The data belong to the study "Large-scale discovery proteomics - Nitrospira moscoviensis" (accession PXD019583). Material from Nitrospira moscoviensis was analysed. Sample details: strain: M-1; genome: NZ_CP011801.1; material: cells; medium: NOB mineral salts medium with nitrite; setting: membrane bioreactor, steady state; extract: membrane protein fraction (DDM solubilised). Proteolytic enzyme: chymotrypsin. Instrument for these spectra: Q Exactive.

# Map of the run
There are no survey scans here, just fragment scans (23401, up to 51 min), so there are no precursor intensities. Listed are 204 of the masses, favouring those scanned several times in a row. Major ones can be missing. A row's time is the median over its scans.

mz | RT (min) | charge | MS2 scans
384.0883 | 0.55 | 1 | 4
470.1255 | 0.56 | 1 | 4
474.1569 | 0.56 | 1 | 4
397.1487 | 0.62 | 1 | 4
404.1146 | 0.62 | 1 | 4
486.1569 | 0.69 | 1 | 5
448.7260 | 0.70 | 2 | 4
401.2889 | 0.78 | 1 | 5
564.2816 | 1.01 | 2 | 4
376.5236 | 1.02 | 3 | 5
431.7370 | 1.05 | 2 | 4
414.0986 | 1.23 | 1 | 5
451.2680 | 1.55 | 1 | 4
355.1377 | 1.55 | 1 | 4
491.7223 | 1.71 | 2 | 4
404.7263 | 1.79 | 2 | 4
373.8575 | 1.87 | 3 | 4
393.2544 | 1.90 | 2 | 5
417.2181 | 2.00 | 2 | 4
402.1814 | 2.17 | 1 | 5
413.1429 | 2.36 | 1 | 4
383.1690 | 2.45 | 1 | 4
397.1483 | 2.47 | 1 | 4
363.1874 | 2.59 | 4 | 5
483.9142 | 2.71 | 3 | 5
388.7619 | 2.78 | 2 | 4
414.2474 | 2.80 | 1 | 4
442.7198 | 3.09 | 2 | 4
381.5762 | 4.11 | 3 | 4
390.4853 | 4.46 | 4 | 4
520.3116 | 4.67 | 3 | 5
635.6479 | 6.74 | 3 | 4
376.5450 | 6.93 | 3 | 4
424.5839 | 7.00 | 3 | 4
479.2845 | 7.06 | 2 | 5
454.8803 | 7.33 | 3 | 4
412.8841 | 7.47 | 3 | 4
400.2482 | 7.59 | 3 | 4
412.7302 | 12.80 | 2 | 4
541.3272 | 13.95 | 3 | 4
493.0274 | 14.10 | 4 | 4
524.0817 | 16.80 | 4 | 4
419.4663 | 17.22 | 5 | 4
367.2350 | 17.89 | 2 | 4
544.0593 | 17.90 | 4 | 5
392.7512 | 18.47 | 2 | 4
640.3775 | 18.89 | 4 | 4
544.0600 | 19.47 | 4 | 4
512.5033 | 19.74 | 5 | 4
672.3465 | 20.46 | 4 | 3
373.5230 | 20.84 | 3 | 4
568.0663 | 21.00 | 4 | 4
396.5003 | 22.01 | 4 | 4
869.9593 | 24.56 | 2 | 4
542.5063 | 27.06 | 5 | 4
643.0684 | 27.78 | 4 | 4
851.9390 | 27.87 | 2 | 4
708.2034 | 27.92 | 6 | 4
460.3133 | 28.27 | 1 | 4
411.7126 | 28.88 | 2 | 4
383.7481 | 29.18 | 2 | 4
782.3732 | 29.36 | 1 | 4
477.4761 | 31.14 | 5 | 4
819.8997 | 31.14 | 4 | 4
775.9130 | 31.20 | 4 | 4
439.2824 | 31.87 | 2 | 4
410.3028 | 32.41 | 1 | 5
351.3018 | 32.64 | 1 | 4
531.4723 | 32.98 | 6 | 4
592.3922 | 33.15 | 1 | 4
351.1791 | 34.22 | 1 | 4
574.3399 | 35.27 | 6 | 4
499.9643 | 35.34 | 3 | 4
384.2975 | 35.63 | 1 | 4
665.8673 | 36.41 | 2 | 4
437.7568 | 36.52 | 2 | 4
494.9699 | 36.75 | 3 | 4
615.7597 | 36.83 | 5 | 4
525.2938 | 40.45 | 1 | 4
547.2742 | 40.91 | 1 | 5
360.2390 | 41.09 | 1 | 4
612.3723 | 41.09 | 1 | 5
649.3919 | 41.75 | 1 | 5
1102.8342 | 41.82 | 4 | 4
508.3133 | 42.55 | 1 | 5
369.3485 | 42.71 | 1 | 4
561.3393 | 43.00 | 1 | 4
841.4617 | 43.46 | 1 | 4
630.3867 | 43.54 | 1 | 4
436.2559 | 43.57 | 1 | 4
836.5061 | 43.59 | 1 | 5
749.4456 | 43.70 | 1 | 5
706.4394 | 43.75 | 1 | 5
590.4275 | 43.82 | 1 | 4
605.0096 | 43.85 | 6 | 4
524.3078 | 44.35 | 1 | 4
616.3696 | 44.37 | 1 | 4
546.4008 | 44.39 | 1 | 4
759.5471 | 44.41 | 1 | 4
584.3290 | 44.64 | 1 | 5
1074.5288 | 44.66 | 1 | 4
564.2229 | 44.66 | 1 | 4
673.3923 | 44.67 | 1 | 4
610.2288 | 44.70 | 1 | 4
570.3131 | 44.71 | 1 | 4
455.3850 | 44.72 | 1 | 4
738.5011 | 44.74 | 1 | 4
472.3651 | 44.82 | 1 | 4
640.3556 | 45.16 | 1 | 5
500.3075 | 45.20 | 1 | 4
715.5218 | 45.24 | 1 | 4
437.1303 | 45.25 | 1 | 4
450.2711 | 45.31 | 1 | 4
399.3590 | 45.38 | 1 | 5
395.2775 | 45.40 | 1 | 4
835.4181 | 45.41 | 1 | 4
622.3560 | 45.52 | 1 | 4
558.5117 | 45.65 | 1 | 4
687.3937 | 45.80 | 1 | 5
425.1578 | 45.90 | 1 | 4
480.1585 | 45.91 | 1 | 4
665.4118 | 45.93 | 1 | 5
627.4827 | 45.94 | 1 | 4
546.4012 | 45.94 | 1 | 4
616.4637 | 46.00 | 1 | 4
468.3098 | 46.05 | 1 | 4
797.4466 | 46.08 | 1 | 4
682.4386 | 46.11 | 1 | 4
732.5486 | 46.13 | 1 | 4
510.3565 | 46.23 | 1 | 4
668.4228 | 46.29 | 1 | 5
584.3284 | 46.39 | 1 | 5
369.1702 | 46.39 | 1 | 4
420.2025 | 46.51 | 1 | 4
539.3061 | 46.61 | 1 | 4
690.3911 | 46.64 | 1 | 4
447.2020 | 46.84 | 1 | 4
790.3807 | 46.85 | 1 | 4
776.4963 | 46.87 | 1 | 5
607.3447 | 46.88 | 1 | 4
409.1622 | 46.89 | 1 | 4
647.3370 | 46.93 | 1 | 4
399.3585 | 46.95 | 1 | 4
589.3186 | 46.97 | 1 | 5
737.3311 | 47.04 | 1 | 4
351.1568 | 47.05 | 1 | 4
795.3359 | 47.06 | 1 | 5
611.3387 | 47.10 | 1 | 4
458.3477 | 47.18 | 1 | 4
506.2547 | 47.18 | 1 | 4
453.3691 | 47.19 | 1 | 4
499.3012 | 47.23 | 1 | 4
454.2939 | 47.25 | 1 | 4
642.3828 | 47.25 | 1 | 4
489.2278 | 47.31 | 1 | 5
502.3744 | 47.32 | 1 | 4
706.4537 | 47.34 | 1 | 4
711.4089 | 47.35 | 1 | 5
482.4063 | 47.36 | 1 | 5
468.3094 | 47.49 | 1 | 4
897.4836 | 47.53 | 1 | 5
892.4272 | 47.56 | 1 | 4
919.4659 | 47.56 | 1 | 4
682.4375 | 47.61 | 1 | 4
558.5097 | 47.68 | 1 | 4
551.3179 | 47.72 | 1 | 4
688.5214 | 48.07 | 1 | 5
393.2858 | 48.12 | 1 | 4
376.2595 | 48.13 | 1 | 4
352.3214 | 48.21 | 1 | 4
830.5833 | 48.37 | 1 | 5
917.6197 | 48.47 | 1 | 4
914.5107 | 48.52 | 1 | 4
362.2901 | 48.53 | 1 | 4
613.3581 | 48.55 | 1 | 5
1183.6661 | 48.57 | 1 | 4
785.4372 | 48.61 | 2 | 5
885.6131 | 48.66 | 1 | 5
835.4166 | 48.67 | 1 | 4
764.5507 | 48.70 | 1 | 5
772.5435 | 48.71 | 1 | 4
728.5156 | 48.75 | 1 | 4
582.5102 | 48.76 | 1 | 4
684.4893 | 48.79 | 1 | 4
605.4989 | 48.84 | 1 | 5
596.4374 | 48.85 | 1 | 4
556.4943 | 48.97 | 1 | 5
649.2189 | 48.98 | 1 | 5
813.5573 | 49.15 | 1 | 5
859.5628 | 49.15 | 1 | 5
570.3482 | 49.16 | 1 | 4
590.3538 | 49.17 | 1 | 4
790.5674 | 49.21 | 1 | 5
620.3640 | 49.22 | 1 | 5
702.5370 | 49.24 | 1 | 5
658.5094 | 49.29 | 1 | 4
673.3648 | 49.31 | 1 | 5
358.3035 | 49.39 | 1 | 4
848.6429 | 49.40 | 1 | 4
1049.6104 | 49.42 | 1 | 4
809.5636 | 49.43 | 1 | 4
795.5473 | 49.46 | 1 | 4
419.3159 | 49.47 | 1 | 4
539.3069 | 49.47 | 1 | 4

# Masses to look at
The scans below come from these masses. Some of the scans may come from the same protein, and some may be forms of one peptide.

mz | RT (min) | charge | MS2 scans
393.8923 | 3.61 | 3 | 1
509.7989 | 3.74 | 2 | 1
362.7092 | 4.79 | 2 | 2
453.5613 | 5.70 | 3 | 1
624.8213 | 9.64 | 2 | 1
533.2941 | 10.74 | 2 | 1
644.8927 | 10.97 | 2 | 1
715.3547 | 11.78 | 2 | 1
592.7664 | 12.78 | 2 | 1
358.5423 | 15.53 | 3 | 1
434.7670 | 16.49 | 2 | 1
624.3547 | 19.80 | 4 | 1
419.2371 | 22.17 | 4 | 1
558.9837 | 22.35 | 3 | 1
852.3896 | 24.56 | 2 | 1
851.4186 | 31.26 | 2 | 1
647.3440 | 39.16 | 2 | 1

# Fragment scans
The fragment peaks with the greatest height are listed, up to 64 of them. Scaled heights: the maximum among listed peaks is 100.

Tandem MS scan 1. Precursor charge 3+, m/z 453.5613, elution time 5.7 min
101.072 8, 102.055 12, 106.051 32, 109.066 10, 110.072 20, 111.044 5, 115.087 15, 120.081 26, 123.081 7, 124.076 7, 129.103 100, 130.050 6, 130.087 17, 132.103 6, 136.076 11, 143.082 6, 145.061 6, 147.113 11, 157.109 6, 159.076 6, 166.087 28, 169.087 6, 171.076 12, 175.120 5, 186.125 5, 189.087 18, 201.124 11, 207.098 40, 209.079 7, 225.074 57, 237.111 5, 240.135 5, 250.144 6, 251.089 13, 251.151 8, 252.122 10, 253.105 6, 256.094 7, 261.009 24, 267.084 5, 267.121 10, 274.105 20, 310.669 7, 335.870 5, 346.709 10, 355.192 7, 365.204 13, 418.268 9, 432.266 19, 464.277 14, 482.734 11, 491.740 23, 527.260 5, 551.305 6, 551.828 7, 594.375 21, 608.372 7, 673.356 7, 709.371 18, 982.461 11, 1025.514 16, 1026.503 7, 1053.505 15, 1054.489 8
Fragment matches:
m/z 106.051: y1
m/z 207.098: y2
m/z 365.204: b3
m/z 464.277: b4
m/z 551.305: b5
m/z 709.371: b7
m/z 355.192: b7^2+
m/z 982.461: b10
m/z 491.740: b10^2+
m/z 1053.505: b11
m/z 527.260: b11^2+
m/z 189.087: y2-H2O
m/z 310.669: b6-H2O^2+
m/z 482.734: b10-H2O^2+
m/z 1025.514: a11
m/z 256.094: internal SEG-H2O
m/z 274.105: internal SEG
m/z 102.055: Imm-E
m/z 110.072: Imm-H
Best match: ARHVSSASEGAVTS
Confidence: secure, 99%
Protein: Dihydroxy-acid dehydratase (ilvD, A0A0K2GGT9)

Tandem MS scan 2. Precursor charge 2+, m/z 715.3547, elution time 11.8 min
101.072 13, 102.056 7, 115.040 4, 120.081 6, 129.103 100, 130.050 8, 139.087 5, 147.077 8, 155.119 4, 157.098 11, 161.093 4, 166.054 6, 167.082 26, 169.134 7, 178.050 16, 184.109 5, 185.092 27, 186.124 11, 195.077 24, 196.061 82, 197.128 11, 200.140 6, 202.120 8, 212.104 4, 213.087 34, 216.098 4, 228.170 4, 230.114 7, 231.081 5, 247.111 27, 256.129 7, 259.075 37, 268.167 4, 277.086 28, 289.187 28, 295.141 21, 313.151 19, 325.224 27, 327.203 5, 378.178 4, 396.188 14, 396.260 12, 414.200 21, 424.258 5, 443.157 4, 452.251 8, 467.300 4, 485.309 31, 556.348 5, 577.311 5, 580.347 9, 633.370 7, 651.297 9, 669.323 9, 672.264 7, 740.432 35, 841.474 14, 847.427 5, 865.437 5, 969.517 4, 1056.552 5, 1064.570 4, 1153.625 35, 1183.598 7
Fragment matches:
m/z 161.093: y2
m/z 289.187: y3
m/z 485.309: y5
m/z 556.348: y6
m/z 740.432: y8
m/z 841.474: y9
m/z 1153.625: y12
m/z 577.311: y12^2+
m/z 277.086: b2
m/z 213.087: b2-CH4SO
m/z 259.075: b2-H2O
m/z 443.157: b4-H2O
m/z 672.264: b6-H2O
m/z 102.056: a1
m/z 256.129: internal PSA
m/z 268.167: internal APV
m/z 295.141: internal PSQ-H2O
m/z 313.151: internal PSQ
m/z 325.224: internal PVK
m/z 396.260: internal APVK
m/z 414.200: internal PSQT
m/z 452.251: internal PSAPV
m/z 580.347: internal PSAPVK
m/z 101.072: Imm-Q
Best match: EM[Oxidation]PSQTPSAPVKAA
Confidence: secure, 99%
Protein: Putative Cytochrome c (NITMOv2_0738, A0A0K2G8I9)

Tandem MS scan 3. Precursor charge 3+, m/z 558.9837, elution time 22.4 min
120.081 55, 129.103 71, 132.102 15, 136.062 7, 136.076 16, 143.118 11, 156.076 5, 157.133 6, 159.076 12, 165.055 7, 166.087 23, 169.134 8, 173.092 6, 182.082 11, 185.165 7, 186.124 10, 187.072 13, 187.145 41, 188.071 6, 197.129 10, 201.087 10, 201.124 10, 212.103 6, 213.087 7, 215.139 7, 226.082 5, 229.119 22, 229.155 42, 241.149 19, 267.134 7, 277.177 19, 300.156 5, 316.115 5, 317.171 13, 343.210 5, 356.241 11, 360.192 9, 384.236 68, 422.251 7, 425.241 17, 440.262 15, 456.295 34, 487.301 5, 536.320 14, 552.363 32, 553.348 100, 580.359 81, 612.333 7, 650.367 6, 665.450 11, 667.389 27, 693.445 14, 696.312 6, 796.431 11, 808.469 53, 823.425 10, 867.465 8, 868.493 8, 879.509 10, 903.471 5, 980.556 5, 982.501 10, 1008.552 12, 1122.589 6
Fragment matches:
m/z 132.102: y1
m/z 456.295: y4
m/z 553.348: y5
m/z 277.177: y5^2+
m/z 667.389: y6
m/z 796.431: y7
m/z 867.465: y8
m/z 982.501: y9
m/z 384.236: b4
m/z 241.149: b5^2+
m/z 580.359: b6
m/z 693.445: b7
m/z 808.469: b8
m/z 879.509: b9
m/z 440.262: b9^2+
m/z 1008.552: b10
m/z 1122.589: b11
m/z 536.320: y5-NH3
m/z 650.367: y6-NH3
m/z 356.241: a4
m/z 552.363: a6
m/z 665.450: a7
m/z 980.556: a10
m/z 159.076: internal DA-CO
m/z 169.134: internal VP-CO
m/z 173.092: internal AE-CO
m/z 187.072: internal DA
m/z 197.129: internal VP
m/z 201.087: internal AE
m/z 201.124: internal LD-CO
m/z 212.103: internal NP
m/z 229.119: internal LD
m/z 300.156: internal LDA
m/z 316.115: internal DAE
m/z 422.251: internal PPAR
m/z 425.241: internal PVLD
Best match: RGAVPVLDAENPPARL
Confidence: secure, 99%
Protein: Pyruvate:ferredoxin oxidoreductase alpha subunit (forA, A0A0K2G835)

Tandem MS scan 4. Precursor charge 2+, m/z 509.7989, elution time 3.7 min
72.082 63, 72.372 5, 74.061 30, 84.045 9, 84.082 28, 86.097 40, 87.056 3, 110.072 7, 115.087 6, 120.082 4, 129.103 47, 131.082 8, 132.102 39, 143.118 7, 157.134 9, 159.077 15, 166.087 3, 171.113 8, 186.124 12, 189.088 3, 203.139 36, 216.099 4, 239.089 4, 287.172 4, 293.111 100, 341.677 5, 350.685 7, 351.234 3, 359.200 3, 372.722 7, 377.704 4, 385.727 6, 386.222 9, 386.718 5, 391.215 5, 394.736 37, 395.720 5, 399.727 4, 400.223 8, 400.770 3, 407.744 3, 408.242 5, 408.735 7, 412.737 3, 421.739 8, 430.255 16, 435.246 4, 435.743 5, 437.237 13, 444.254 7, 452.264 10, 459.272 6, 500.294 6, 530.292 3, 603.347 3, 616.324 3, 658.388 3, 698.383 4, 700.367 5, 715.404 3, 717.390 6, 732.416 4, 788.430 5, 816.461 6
Fragment matches:
m/z 132.102: y1
m/z 203.139: y2
m/z 459.272: y9^2+
m/z 159.077: b2
m/z 287.172: b3
m/z 603.347: b6
m/z 717.390: b7
m/z 359.200: b7^2+
m/z 816.461: b8
m/z 408.735: b8^2+
m/z 444.254: b9^2+
m/z 715.404: y7-NH3
m/z 700.367: b7-NH3
m/z 350.685: b7-NH3^2+
m/z 399.727: b8-H2O^2+
m/z 400.223: b8-NH3^2+
m/z 435.246: b9-H2O^2+
m/z 435.743: b9-NH3^2+
m/z 74.061: a1
m/z 131.082: a2
m/z 143.118: internal VA-CO
m/z 171.113: internal VA
m/z 186.124: internal GK
m/z 189.088: internal ST
m/z 216.099: internal TN
m/z 72.082: Imm-V
m/z 84.082: Imm-K-NH3
m/z 86.097: Imm-L/I
m/z 87.056: Imm-N
Best match: TGKKSTNVAL
Confidence: secure, 99%
Protein: Pyruvate:ferredoxin oxidoreductase alpha subunit (forA, A0A0K2G835)

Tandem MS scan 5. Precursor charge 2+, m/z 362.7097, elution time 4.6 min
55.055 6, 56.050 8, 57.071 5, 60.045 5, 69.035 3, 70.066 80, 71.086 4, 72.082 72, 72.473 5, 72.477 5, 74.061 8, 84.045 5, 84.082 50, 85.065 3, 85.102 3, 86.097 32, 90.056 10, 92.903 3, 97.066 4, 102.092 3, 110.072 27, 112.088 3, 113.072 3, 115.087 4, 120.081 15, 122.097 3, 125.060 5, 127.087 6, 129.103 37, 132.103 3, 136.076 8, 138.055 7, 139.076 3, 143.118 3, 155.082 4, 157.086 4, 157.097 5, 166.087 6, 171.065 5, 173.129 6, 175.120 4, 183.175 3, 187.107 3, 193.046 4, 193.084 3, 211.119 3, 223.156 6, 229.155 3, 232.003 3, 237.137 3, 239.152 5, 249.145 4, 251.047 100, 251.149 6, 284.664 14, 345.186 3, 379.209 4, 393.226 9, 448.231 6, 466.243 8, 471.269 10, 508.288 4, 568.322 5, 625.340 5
Fragment matches:
m/z 90.056: y1
m/z 187.107: y2
m/z 471.269: y5
m/z 568.322: y6
m/z 284.664: y6^2+
m/z 625.340: y7
m/z 157.097: b2
m/z 129.103: a2
m/z 70.066: Imm-P
m/z 72.082: Imm-V
m/z 112.088: Imm-R-NH3
Best match: VGPGRAPA
Confidence: uncertain, 50%
Close rivals: something else - uncertain, 50%
Protein: Dihydroxy-acid dehydratase (ilvD, A0A0K2GGT9), if the peptide is right

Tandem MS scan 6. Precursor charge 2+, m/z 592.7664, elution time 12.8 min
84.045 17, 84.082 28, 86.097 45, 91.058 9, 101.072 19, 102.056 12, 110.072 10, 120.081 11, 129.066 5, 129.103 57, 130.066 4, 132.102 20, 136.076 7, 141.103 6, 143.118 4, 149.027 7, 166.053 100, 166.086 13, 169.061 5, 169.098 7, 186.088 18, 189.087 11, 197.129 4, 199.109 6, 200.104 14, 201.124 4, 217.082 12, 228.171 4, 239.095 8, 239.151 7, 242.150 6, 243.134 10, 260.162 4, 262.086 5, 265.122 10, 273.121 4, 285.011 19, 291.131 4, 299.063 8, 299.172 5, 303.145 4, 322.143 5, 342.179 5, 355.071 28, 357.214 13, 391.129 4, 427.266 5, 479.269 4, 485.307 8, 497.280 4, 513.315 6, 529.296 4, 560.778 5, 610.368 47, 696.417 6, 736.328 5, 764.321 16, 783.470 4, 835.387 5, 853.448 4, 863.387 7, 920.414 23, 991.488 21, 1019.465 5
Fragment matches:
m/z 166.053: y1
m/z 265.122: y2
m/z 322.143: y3
m/z 764.321: b6
m/z 863.387: b7
m/z 920.414: b8
m/z 1019.465: b9
m/z 201.124: y2-CH4SO
m/z 357.214: y4-CH4SO
m/z 303.145: b2-NH3
m/z 736.328: a6
m/z 991.488: a9
m/z 84.045: Imm-E-H2O
m/z 102.056: Imm-E
m/z 136.076: Imm-Y
Best match: YRGEEEVGVM[Oxidation]
Confidence: favoured, 75%
Close rivals: something else - outside chance, 25%
Protein: Pyruvate:ferredoxin oxidoreductase alpha subunit (forA, A0A0K2G835), if the peptide is right

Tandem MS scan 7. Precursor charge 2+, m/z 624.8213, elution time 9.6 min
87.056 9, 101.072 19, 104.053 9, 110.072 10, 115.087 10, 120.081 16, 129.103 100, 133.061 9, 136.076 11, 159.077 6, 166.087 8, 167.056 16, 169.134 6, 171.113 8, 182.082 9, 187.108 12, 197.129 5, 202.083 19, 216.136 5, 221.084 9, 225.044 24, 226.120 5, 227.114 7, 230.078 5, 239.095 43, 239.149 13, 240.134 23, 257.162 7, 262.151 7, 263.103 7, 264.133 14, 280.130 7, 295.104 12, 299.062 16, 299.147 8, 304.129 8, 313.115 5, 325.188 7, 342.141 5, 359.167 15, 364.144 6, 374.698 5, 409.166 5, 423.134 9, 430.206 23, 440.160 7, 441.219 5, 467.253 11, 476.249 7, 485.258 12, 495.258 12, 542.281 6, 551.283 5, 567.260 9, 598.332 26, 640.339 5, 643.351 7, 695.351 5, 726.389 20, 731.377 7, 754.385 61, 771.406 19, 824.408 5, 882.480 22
Fragment matches:
m/z 166.087: y1
m/z 280.130: y2
m/z 495.258: y4
m/z 359.167: b3
m/z 430.206: b4
m/z 264.133: b5^2+
m/z 754.385: b7
m/z 882.480: b8
m/z 485.258: b9^2+
m/z 542.281: b10^2+
m/z 263.103: y2-NH3
m/z 227.114: b2-NH3
m/z 342.141: b3-NH3
m/z 476.249: b9-H2O^2+
m/z 726.389: a7
m/z 325.188: internal PVQ
m/z 87.056: Imm-N
m/z 101.072: Imm-Q
m/z 120.081: Imm-F
Best match: SRDAPVQKSNF
Confidence: secure, 99%
Protein: Pyruvate:ferredoxin oxidoreductase alpha subunit (forA, A0A0K2G835)

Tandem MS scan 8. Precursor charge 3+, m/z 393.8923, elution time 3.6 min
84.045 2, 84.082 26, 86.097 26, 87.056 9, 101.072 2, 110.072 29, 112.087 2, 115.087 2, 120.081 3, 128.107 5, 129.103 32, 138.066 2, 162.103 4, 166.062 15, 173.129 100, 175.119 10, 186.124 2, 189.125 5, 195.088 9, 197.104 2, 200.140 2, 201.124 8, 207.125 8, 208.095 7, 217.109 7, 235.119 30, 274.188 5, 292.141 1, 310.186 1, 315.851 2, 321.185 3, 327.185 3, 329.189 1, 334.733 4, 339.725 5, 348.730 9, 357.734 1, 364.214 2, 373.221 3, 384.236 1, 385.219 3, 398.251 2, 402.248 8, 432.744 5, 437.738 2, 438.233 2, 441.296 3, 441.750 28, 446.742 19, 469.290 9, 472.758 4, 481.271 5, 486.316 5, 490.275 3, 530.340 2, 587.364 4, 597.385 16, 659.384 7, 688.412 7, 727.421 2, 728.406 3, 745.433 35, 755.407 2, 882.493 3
Fragment matches: no assignments
Best match: not identified

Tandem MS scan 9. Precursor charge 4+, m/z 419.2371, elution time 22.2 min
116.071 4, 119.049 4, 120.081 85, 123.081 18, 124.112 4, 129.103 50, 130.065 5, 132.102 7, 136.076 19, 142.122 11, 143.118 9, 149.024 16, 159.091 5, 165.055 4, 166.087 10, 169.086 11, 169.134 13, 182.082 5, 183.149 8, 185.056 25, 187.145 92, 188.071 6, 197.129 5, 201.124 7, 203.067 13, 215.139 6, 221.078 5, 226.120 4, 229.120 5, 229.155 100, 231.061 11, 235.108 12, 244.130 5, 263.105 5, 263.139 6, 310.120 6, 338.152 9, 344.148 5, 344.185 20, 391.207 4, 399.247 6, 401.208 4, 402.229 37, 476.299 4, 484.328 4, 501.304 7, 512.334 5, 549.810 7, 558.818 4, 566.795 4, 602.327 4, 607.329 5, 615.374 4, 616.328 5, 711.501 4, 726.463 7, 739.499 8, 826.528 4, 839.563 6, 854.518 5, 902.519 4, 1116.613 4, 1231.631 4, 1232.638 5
Fragment matches:
m/z 132.102: y1
m/z 229.155: y2
m/z 726.463: y6
m/z 484.328: y8^2+
m/z 615.374: y10^2+
m/z 215.139: b2
m/z 197.129: b2-H2O
m/z 187.145: a2
m/z 201.124: internal ID-CO
m/z 203.067: internal DD-CO
m/z 229.120: internal ID
m/z 231.061: internal DD
m/z 235.108: internal DF-CO
m/z 244.130: internal DK
m/z 263.105: internal DF
m/z 344.148: internal IDD
m/z 399.247: internal NRK
m/z 512.334: internal KINR
m/z 120.081: Imm-F
Best match: TIDDFDKINRKVPL
Confidence: secure, 98%
Protein: Dihydroxy-acid dehydratase (ilvD, A0A0K2GGT9)

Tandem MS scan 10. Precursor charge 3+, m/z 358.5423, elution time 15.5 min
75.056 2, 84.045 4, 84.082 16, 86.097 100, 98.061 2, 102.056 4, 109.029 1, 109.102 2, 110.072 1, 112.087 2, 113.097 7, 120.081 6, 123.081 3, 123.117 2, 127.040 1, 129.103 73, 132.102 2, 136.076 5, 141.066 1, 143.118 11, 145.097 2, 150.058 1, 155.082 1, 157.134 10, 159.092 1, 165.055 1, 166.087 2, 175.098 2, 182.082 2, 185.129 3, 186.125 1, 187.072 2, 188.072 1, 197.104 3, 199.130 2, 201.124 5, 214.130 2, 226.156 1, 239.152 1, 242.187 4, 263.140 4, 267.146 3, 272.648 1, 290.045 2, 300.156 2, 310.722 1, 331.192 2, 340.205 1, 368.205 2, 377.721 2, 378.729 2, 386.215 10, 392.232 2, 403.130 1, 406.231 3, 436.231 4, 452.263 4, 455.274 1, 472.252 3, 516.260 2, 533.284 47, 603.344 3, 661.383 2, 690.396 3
Fragment matches:
m/z 166.087: y1
m/z 436.231: y4
m/z 533.284: y5
m/z 267.146: y5^2+
m/z 661.383: y6
m/z 331.192: y6^2+
m/z 185.129: b2
m/z 300.156: b3
m/z 516.260: y5-NH3
m/z 472.252: y9-NH3^2+
m/z 368.205: b8-NH3^2+
m/z 157.134: a2
m/z 155.082: internal PG
m/z 187.072: internal AD
m/z 214.130: internal GR
m/z 226.156: internal KP
m/z 242.187: internal LK
m/z 84.082: Imm-K-NH3
m/z 86.097: Imm-L/I
m/z 112.087: Imm-R-NH3
m/z 120.081: Imm-F
Best match: LADLKPGGRF
Confidence: secure, 99%
Protein: Dihydroxy-acid dehydratase (ilvD, A0A0K2GGT9)

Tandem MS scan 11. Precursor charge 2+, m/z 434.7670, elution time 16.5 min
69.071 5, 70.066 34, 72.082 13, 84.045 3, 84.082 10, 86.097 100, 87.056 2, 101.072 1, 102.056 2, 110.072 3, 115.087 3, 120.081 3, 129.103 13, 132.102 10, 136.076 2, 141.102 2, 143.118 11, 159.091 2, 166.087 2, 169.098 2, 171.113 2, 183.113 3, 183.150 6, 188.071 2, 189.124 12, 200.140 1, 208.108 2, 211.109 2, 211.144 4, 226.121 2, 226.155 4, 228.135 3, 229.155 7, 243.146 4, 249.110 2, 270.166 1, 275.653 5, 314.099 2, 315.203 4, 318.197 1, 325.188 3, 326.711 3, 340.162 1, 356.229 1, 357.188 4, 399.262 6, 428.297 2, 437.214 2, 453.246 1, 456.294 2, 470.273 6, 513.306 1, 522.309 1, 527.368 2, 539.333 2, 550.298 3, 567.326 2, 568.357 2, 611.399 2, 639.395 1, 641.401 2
Fragment matches:
m/z 132.102: y1
m/z 189.124: y2
m/z 399.262: y4
m/z 513.306: y5
m/z 641.401: y6
m/z 228.135: b2
m/z 356.229: b3
m/z 470.273: b4
m/z 567.326: b5
m/z 171.113: y2-H2O
m/z 211.109: b2-NH3
m/z 453.246: b4-NH3
m/z 550.298: b5-NH3
m/z 275.653: b5-NH3^2+
m/z 200.140: a2
m/z 539.333: a5
m/z 183.150: internal PI-CO
m/z 211.144: internal PI
m/z 243.146: internal NK
m/z 325.188: internal NPI
m/z 357.188: internal NKN
m/z 70.066: Imm-P
m/z 84.082: Imm-K-NH3
m/z 86.097: Imm-L/I
m/z 87.056: Imm-N
Best match: INKNPIGL
Confidence: secure, 99%
Protein: Putative Cytochrome c (NITMOv2_0738, A0A0K2G8I9)

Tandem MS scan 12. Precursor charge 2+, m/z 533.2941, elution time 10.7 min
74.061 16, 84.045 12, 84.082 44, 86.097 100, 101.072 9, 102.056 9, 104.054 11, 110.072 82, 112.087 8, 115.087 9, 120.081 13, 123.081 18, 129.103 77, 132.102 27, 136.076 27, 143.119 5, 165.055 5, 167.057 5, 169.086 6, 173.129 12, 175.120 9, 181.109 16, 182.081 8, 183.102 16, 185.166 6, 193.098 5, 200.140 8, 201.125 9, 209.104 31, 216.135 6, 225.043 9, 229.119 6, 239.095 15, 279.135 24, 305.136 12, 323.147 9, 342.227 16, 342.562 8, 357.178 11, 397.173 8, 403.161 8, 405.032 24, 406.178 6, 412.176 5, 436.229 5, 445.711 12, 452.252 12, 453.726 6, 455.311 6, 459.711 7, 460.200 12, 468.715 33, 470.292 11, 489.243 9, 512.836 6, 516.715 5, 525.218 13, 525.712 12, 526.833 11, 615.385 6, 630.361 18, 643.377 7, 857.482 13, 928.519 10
Fragment matches:
m/z 175.120: y1
m/z 630.361: y6
m/z 857.482: y8
m/z 928.519: y9
m/z 209.104: b2
m/z 323.147: b3
m/z 436.229: b4
m/z 305.136: b3-H2O
m/z 181.109: a2
m/z 74.061: Imm-T
m/z 86.097: Imm-L/I
m/z 110.072: Imm-H
m/z 112.087: Imm-R-NH3
Best match: HANLPTVTGR
Confidence: probable, 85%
Close rivals: something else - outside chance, 15%
Protein: Dihydroxy-acid dehydratase (ilvD, A0A0K2GGT9)

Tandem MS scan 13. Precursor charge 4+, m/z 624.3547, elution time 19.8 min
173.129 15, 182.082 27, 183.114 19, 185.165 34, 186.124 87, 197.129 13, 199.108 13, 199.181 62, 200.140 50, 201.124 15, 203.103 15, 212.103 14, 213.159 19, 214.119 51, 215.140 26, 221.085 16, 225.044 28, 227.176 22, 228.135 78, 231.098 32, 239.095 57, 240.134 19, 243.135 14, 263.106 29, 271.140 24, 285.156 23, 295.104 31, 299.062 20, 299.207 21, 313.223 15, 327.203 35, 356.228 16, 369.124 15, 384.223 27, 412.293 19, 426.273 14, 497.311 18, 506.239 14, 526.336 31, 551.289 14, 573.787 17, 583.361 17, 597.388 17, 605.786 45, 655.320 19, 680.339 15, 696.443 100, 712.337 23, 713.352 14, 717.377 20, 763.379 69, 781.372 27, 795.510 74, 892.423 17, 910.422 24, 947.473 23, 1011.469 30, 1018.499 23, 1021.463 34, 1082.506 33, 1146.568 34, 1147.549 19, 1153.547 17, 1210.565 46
Fragment matches: no assignments
Best match: no confident match

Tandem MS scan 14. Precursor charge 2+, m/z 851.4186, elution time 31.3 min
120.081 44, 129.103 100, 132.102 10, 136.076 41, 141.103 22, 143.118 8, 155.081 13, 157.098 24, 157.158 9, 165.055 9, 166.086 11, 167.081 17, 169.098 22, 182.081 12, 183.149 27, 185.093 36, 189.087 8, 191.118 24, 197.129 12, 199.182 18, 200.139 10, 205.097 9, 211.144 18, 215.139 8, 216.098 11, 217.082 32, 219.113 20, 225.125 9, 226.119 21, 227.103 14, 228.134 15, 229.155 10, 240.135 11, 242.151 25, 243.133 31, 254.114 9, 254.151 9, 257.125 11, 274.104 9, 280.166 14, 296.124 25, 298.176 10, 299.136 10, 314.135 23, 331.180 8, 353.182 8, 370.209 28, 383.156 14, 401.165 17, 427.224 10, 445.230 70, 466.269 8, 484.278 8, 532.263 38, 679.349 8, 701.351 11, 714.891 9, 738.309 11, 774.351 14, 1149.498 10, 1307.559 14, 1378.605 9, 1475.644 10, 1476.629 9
Fragment matches:
m/z 132.102: y1
m/z 445.230: y4
m/z 532.263: y5
m/z 242.151: b2
m/z 370.209: b3
m/z 774.351: b7
m/z 243.133: y2-H2O
m/z 427.224: y4-H2O
m/z 225.125: b2-NH3
m/z 353.182: b3-NH3
m/z 274.104: internal SGE
m/z 280.166: internal PIS-H2O
m/z 296.124: internal PSE-H2O
m/z 298.176: internal PIS
m/z 314.135: internal PSE
m/z 401.165: internal SPSE
m/z 484.278: internal PISVS
Best match: LQQMSGEPISVSPSEL
Confidence: probable, 90%
Protein: Putative Cytochrome c (NITMOv2_0738, A0A0K2G8I9)

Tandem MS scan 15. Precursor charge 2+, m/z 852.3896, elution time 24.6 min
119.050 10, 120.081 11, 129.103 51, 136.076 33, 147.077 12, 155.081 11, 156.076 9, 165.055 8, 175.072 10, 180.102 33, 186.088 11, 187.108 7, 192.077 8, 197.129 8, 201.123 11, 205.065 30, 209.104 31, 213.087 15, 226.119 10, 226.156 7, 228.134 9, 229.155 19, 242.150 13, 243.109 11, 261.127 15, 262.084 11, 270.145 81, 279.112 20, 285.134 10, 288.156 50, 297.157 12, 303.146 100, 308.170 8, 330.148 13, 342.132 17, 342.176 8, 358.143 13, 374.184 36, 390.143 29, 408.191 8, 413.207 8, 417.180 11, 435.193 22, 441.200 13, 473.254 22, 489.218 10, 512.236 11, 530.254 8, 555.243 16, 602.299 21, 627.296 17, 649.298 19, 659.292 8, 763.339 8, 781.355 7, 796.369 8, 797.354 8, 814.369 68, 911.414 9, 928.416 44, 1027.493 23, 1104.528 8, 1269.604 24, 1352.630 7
Fragment matches:
m/z 303.146: y2
m/z 374.184: y3
m/z 473.254: y4
m/z 602.299: y5
m/z 814.369: y7
m/z 928.416: y8
m/z 1027.493: y9
m/z 1269.604: y12
m/z 175.072: b2
m/z 288.156: b3
m/z 435.193: b4
m/z 285.134: y2-H2O
m/z 796.369: y7-H2O
m/z 1352.630: y13-CH4SO
m/z 270.145: b3-H2O
m/z 417.180: b4-H2O
m/z 659.292: b7-H2O
m/z 147.077: a2
m/z 186.088: internal GQ
m/z 201.123: internal SI
m/z 205.065: internal M[Oxidation]G
m/z 209.104: internal AH
m/z 213.087: internal PD
m/z 228.134: internal QV
m/z 243.109: internal GGQ
m/z 261.127: internal IM[Oxidation]
m/z 342.132: internal PDE
m/z 342.176: internal QVN
m/z 390.143: internal M[Oxidation]GGQ
m/z 441.200: internal PDEV
m/z 512.236: internal PDEVA
m/z 649.298: internal PDEVAH
m/z 120.081: Imm-F
Best match: SSIM[Oxidation]GGQVNPDEVAHF
Confidence: secure, 99%
Protein: Pyruvate:ferredoxin oxidoreductase alpha subunit (forA, A0A0K2G835)

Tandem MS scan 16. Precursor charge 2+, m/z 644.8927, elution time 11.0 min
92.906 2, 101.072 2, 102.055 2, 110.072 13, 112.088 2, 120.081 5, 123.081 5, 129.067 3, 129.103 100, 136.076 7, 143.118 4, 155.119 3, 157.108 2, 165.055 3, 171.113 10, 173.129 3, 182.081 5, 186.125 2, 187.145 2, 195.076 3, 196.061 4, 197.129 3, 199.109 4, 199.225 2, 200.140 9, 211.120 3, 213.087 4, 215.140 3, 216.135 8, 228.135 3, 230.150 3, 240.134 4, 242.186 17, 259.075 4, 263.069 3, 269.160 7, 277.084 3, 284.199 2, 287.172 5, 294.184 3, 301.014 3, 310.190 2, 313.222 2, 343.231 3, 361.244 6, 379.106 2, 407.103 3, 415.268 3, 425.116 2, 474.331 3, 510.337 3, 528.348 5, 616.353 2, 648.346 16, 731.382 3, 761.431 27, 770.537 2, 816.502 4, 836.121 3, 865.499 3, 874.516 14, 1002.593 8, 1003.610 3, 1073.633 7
Fragment matches:
m/z 182.081: y1
m/z 648.346: y6
m/z 761.431: y7
m/z 874.516: y8
m/z 216.135: b2
m/z 287.172: b3
m/z 415.268: b4
m/z 528.348: b5
m/z 199.109: b2-NH3
m/z 269.160: b3-H2O
m/z 510.337: b5-H2O
m/z 228.135: internal IGG
m/z 284.199: internal IIG
m/z 313.222: internal AKI
m/z 112.088: Imm-R-NH3
m/z 136.076: Imm-Y
Best match: SKAKIIGGPRVY
Confidence: secure, 99%
Protein: Pyruvate:ferredoxin oxidoreductase alpha subunit (forA, A0A0K2G835)

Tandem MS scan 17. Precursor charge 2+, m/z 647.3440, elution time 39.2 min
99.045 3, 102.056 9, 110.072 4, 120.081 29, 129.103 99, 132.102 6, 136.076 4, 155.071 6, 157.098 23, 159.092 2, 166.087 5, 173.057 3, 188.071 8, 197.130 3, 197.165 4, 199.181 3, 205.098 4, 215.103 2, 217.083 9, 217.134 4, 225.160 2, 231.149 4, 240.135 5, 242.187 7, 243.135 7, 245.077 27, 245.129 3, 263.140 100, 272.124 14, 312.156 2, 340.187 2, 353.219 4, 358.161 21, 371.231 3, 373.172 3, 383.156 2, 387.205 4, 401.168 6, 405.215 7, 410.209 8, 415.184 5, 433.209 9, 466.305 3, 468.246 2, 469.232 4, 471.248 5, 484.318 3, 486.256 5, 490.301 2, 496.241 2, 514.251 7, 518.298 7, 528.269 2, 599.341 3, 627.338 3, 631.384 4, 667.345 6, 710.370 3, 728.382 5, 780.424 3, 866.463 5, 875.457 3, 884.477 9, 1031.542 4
Fragment matches:
m/z 166.087: y1
m/z 263.140: y2
m/z 410.209: y3
m/z 667.345: y5
m/z 780.424: y6
m/z 157.098: b2
m/z 272.124: b3
m/z 401.168: b4
m/z 514.251: b5
m/z 627.338: b6
m/z 884.477: b8
m/z 1031.542: b9
m/z 245.129: y2-H2O
m/z 383.156: b4-H2O
m/z 496.241: b5-H2O
m/z 866.463: b8-H2O
m/z 129.103: a2
m/z 373.172: a4
m/z 486.256: a5
m/z 599.341: a6
m/z 215.103: internal VD
m/z 217.083: internal DE-CO
m/z 242.187: internal LK
m/z 243.135: internal EL
m/z 245.077: internal DE
m/z 353.219: internal LKE-H2O
m/z 358.161: internal DEL
m/z 371.231: internal LKE
m/z 387.205: internal KEF-H2O
m/z 405.215: internal KEF
m/z 471.248: internal DELL
m/z 484.318: internal ELLK
m/z 518.298: internal LKEF
m/z 102.056: Imm-E
m/z 120.081: Imm-F
Best match: GVDELLKEFPF
Confidence: secure, 99%
Protein: Lipoprotein (NITMOv2_0841, A0A0K2G8H7)

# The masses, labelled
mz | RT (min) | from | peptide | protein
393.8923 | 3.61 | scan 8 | unassigned | -
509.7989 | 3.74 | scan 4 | TGKKSTNVAL | forA
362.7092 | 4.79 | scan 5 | VGPGRAPA (uncertain) | ilvD, if the peptide is right
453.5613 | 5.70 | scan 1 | ARHVSSASEGAVTS | ilvD
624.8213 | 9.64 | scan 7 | SRDAPVQKSNF | forA
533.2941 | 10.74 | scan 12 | HANLPTVTGR | ilvD
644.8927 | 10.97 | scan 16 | SKAKIIGGPRVY | forA
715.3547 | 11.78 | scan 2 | EM[Oxidation]PSQTPSAPVKAA | Putative Cytochrome c (A0A0K2G8I9)
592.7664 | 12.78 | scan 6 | YRGEEEVGVM[Oxidation] (uncertain) | forA, if the peptide is right
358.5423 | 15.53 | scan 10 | LADLKPGGRF | ilvD
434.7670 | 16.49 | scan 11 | INKNPIGL | Putative Cytochrome c (A0A0K2G8I9)
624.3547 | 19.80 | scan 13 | unassigned | -
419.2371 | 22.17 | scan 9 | TIDDFDKINRKVPL | ilvD
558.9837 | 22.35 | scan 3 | RGAVPVLDAENPPARL | forA
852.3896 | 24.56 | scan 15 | SSIM[Oxidation]GGQVNPDEVAHF | forA
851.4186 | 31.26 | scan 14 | LQQMSGEPISVSPSEL | Putative Cytochrome c (A0A0K2G8I9)
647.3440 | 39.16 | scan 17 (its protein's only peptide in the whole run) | GVDELLKEFPF | Lipoprotein (A0A0K2G8H7) (rests on one peptide)

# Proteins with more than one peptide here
- Scans 1, 9, 10 and 12: 4 peptides of Dihydroxy-acid dehydratase (ilvD, A0A0K2GGT9). These scans cover residues 292-315, 340-349 and 544-557 of its 557 residues. Scan 5 may belong here too.
- Scans 2, 11 and 14: 3 peptides of Putative Cytochrome c (NITMOv2_0738, A0A0K2G8I9). These scans cover residues 148-155 and 167-196 of its 207 residues.
- Scans 3, 4, 7, 15 and 16: 5 peptides of Pyruvate:ferredoxin oxidoreductase alpha subunit (forA, A0A0K2G835). These scans cover residues 242-268, 385-396 and 415-440 of its 444 residues. Scan 6 may belong here too.